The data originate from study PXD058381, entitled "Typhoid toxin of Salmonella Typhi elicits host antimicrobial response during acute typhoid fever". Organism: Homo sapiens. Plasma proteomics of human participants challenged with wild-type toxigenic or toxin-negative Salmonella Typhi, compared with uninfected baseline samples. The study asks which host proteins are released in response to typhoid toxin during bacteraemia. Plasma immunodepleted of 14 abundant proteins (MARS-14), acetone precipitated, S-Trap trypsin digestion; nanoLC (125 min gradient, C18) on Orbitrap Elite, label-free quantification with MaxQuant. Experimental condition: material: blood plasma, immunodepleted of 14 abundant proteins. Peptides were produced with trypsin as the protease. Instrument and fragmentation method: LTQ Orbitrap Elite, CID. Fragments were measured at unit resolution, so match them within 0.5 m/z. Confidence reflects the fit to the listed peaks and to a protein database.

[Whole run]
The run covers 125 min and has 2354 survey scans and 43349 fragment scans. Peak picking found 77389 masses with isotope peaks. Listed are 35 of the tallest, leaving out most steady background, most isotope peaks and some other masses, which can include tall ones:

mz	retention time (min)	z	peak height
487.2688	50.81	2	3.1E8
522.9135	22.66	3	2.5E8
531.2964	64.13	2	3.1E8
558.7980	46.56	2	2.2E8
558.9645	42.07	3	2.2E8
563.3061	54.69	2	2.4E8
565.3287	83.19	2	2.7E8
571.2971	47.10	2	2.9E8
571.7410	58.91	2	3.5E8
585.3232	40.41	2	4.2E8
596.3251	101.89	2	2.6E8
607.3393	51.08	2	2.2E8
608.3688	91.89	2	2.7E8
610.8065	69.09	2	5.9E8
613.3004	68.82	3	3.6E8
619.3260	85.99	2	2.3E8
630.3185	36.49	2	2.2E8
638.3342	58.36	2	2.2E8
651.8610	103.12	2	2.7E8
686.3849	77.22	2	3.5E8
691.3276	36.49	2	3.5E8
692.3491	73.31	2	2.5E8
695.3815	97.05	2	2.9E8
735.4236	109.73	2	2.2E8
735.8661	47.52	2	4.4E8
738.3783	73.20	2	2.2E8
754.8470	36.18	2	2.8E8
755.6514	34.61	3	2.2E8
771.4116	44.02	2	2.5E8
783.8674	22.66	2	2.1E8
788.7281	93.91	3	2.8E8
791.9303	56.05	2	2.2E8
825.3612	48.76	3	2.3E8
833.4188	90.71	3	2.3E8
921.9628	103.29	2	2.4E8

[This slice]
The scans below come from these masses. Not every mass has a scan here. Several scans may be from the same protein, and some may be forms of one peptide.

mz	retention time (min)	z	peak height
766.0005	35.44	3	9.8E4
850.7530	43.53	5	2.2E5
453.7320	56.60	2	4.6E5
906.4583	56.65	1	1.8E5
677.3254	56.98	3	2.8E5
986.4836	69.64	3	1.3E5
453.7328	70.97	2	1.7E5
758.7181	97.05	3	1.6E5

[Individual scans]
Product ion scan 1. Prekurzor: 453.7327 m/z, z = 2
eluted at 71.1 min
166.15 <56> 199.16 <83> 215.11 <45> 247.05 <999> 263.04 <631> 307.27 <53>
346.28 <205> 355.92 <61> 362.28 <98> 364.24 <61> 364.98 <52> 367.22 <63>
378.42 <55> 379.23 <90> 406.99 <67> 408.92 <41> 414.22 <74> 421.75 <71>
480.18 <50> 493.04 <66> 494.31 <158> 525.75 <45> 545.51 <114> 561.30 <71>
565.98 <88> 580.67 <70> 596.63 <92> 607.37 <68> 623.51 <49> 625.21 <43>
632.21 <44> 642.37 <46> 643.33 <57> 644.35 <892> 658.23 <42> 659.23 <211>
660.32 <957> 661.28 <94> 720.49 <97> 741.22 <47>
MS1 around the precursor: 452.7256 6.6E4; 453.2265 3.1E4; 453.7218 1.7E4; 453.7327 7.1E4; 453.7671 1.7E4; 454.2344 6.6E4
Labelled peaks:
y2 +PM 247.05
y3 +V 346.28
b3 +KWV 414.22
b4 +M[Oxidation] 561.30
b5 +V 660.32
b6(2+) +P 379.23
b5-H2O 642.37
b5-NH3 643.33
b5 M+1 661.28
Proposed peptide: KWVM[Oxidation]VPM
Match confidence: 0.90
Other contenders: none
From: Alpha-1-antichymotrypsin (SERPINA3, P01011)

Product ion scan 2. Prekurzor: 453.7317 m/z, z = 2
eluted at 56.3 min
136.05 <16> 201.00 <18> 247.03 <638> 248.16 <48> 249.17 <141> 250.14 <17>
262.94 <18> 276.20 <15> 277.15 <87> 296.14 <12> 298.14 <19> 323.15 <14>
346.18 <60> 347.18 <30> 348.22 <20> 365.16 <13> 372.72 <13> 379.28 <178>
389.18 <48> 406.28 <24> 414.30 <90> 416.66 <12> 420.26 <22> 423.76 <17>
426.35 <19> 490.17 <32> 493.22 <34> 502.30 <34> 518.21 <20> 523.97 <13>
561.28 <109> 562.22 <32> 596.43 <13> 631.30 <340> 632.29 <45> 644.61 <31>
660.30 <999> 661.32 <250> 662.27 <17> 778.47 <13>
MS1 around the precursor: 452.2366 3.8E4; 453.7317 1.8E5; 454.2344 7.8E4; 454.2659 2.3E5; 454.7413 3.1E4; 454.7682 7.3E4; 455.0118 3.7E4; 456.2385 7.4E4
The same precursor as scan 1, but 15 min earlier. Shared peaks include scan 1's b3, b4, b5, b6(2+), y2 and y3.
Labelled peaks:
y2 +PM 247.03
y3 +V 346.18
y4 +M[Oxidation] 493.22
b3 +KWV 414.30
b4 +M[Oxidation] 561.28
b5 +V 660.30
b6(2+) +P 379.28
b4 M+1 562.22
b5 M+1 661.32
Proposed peptide: KWVM[Oxidation]VPM
Match confidence: 0.99
Other contenders: none
From: Alpha-1-antichymotrypsin (SERPINA3, P01011)

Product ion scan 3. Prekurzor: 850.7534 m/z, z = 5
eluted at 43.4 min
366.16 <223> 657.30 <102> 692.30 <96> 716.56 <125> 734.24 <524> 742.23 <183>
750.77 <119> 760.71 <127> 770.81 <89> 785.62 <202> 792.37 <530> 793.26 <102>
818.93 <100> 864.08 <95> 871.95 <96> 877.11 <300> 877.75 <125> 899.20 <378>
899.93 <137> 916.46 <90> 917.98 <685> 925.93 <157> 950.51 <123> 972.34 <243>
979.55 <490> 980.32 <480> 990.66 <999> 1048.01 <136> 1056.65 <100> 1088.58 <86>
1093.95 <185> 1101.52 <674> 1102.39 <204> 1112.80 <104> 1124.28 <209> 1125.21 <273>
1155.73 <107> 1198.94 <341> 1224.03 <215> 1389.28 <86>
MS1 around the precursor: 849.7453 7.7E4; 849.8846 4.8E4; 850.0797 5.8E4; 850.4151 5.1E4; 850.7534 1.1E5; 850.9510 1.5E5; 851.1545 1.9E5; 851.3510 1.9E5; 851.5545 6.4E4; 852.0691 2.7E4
Labelled peaks:
y10 1056.65
y19(2+) 1048.01
y20(2+) +E 1112.80
y20(3+) 742.23
b9 1088.58
b22(3+) 877.11
Proposed peptide: C[Carbamidomethyl]IC[Carbamidomethyl]PEGPHHPSC[Carbamidomethyl]YSQVN[Deamidated]EC[Carbamidomethyl]LSNPC[Carbamidomethyl]IHGNC[Carbamidomethyl]TGGLSGYK isolated at M+2
Match confidence: 0.25
Other contenders: C[Carbamidomethyl]IC[Carbamidomethyl]PEGPHHPSC[Carbamidomethyl]YSQVNEC[Carbamidomethyl]LSN[Deamidated]PC[Carbamidomethyl]IHGNC[Carbamidomethyl]TGGLSGYK isolated at M+2 0.10; C[Carbamidomethyl]IC[Carbamidomethyl]PEGPHHPSC[Carbamidomethyl]YSQVNEC[Carbamidomethyl]LSNPC[Carbamidomethyl]IHGNC[Carbamidomethyl]TGGLSGYK isolated at M+3 0.05; C[Carbamidomethyl]IC[Carbamidomethyl]PEGPHHPSC[Carbamidomethyl]YSQVNEC[Carbamidomethyl]LSNPC[Carbamidomethyl]IHGN[Deamidated]C[Carbamidomethyl]TGGLSGYK isolated at M+2 0.05; anything else 0.55
From: Neurogenic locus notch homolog protein 2 (NOTCH2, Q04721), if the peptide is right

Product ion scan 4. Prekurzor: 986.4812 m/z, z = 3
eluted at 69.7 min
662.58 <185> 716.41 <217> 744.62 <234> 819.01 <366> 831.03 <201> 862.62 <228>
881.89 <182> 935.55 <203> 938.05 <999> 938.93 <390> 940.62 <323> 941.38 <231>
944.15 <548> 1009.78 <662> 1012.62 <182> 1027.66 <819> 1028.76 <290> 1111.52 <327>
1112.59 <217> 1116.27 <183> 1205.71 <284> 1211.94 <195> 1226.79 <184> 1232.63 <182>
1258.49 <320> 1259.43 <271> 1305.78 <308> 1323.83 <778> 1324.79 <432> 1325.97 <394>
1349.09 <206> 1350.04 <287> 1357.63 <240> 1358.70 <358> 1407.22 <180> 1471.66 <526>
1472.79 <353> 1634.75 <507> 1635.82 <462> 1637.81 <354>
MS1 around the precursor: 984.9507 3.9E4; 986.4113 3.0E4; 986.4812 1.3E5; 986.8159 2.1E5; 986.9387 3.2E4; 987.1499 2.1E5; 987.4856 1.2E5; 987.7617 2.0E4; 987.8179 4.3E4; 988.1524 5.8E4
Labelled peaks:
y5 716.41
y8 +PTL 1027.66
y10 +AK 1226.79
y11 +P 1323.83
y11(2+) 662.58
y17(2+) 1009.78
b10 1111.52
b11 +F 1258.49
b12 +V 1357.63
b13 +N 1471.66
b14 +Y 1634.75
b23(2+) 1349.09
b24(3+) +D 938.05
y11-H2O 1305.78
y8 M+1 1028.76
b10 M+1 1112.59
b11 M+1 1259.43
y11 M+1 1324.79
b13 M+1 1472.79
b14 M+1 1635.82
Proposed peptide: C[Pyro-carbamidomethyl]PFPSRPDNGFVNYPAKPTLYYKDK
Match confidence: 0.80
Other contenders: anything else 0.20
From: Beta-2-glycoprotein 1 (APOH, P02749), if the peptide is right

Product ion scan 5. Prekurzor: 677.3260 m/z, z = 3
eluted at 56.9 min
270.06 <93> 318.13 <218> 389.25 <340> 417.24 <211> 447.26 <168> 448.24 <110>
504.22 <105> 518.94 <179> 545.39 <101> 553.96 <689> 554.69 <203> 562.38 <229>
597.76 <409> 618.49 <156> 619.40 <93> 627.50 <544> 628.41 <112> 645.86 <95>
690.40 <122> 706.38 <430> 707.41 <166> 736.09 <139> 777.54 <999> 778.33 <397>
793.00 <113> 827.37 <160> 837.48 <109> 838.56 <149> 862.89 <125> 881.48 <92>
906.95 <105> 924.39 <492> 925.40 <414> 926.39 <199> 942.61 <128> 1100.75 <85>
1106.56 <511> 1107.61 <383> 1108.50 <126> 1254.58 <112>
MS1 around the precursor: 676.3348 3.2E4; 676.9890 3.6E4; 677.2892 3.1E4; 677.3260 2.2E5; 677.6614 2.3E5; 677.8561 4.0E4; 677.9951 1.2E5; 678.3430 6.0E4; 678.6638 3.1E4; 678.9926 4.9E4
Labelled peaks:
y5 447.26
y6 +D 562.38
y7 +Q 690.40
y8 +F 837.48
y11 +ATD[Dehydrated] 1106.56
y11(2+) 553.96
y12(2+) +F 627.50
b6 706.38
b7 +A 777.54
b7(2+) 389.25
b8 +F 924.39
b11(2+) +ATD[Dehydrated] 597.76
b17(2+) 906.95
b18(2+) +A 942.61
y12-H2O(2+) 618.49
b15-NH3(2+) or b15-H2O(2+) 827.37
b6 M+1 707.41
y11 M+1 1107.61
Proposed peptide: RLYGSEAFATD[Dehydrated]FQDSAAAK
Match confidence: 0.55
Other contenders: RLYGSEAFAT[Dehydrated]DFQDSAAAK 0.35
From: Alpha-1-antichymotrypsin (SERPINA3, P01011)

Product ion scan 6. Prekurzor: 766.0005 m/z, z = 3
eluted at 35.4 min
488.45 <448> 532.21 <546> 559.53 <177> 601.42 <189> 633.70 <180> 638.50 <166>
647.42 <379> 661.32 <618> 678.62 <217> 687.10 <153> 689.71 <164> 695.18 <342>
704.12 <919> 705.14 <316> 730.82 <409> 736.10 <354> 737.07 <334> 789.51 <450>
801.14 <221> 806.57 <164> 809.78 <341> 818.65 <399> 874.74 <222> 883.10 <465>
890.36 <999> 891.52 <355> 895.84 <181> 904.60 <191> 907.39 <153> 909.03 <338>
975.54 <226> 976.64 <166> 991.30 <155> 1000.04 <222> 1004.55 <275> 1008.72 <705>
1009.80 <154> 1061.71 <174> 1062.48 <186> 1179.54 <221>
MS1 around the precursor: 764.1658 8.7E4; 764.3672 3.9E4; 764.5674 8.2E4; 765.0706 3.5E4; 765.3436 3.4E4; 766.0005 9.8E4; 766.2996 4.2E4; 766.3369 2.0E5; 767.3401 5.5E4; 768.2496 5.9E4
Labelled peaks:
y4 532.21
y5 +E 661.32
y6 +Q 789.51
y7 +T 890.36
y9(2+) +NL 559.53
y17(2+) 1000.04
b7 806.57
b10 +DEE 1179.54
b11(2+) +N 647.42
b12(2+) +L 704.12
b14(2+) +TQ 818.65
b15(2+) +E 883.10
b18(2+) +NQD 1061.71
b11-H2O(2+) 638.50
y7 M+1 891.52
Proposed peptide: C[Carbamidomethyl]HPNSPLDEENLTQENQDR
Match confidence: 0.99
Other contenders: none
From: Alpha-1-antichymotrypsin (SERPINA3, P01011)

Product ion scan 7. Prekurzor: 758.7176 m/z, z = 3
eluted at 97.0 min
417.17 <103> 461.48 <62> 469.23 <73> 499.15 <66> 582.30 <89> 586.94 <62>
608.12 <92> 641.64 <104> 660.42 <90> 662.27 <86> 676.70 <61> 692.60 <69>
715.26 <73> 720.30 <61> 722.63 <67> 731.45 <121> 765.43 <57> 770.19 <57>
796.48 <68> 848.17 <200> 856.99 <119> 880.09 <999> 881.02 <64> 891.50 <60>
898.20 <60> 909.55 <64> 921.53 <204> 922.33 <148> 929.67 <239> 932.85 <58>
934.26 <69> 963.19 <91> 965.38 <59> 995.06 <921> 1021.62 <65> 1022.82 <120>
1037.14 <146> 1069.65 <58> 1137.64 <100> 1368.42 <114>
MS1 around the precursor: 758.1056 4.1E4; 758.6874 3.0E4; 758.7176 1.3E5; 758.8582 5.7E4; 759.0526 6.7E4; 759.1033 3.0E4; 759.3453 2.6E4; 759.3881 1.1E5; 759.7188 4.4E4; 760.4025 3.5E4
Labelled peaks:
y4 582.30
y6 +TI 796.48
y7 +L 909.55
y11(2+) 692.60
y14(2+) +PMM[Oxidation] 880.09
y15(2+) +V 929.67
y16(2+) +M 995.06
b3 +WVM 417.17
Proposed peptide: WVMVPMM[Oxidation]SLHHLTIPYFR
Match confidence: 0.50
Other contenders: WVMVPM[Oxidation]MSLHHLTIPYFR 0.40
From: Alpha-1-antichymotrypsin (SERPINA3, P01011)

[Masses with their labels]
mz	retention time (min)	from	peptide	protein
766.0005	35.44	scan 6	C[Carbamidomethyl]HPNSPLDEENLTQENQDR	SERPINA3
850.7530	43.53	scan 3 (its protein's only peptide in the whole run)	C[Carbamidomethyl]IC[Carbamidomethyl]PEGPHHPSC[Carbamidomethyl]YSQVN[Deamidated]EC[Carbamidomethyl]LSNPC[Carbamidomethyl]IHGNC[Carbamidomethyl]TGGLSGYK isolated at M+2 (only a guess)	NOTCH2, if the peptide is right (rests on one peptide)
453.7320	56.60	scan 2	KWVM[Oxidation]VPM	SERPINA3
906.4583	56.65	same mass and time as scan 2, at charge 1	KWVM[Oxidation]VPM	SERPINA3
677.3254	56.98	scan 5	RLYGSEAFATD[Dehydrated]FQDSAAAK (site uncertain)	SERPINA3
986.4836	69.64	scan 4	C[Pyro-carbamidomethyl]PFPSRPDNGFVNYPAKPTLYYKDK (uncertain)	APOH, if the peptide is right
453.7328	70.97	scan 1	KWVM[Oxidation]VPM	SERPINA3
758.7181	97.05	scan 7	WVMVPMM[Oxidation]SLHHLTIPYFR (site uncertain)	SERPINA3

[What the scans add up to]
- Scans 1, 2, 5, 6 and 7: 4 peptides of Alpha-1-antichymotrypsin (SERPINA3, P01011). These scans cover residues 23-41, 159-177 and 237-255 of its 423 residues.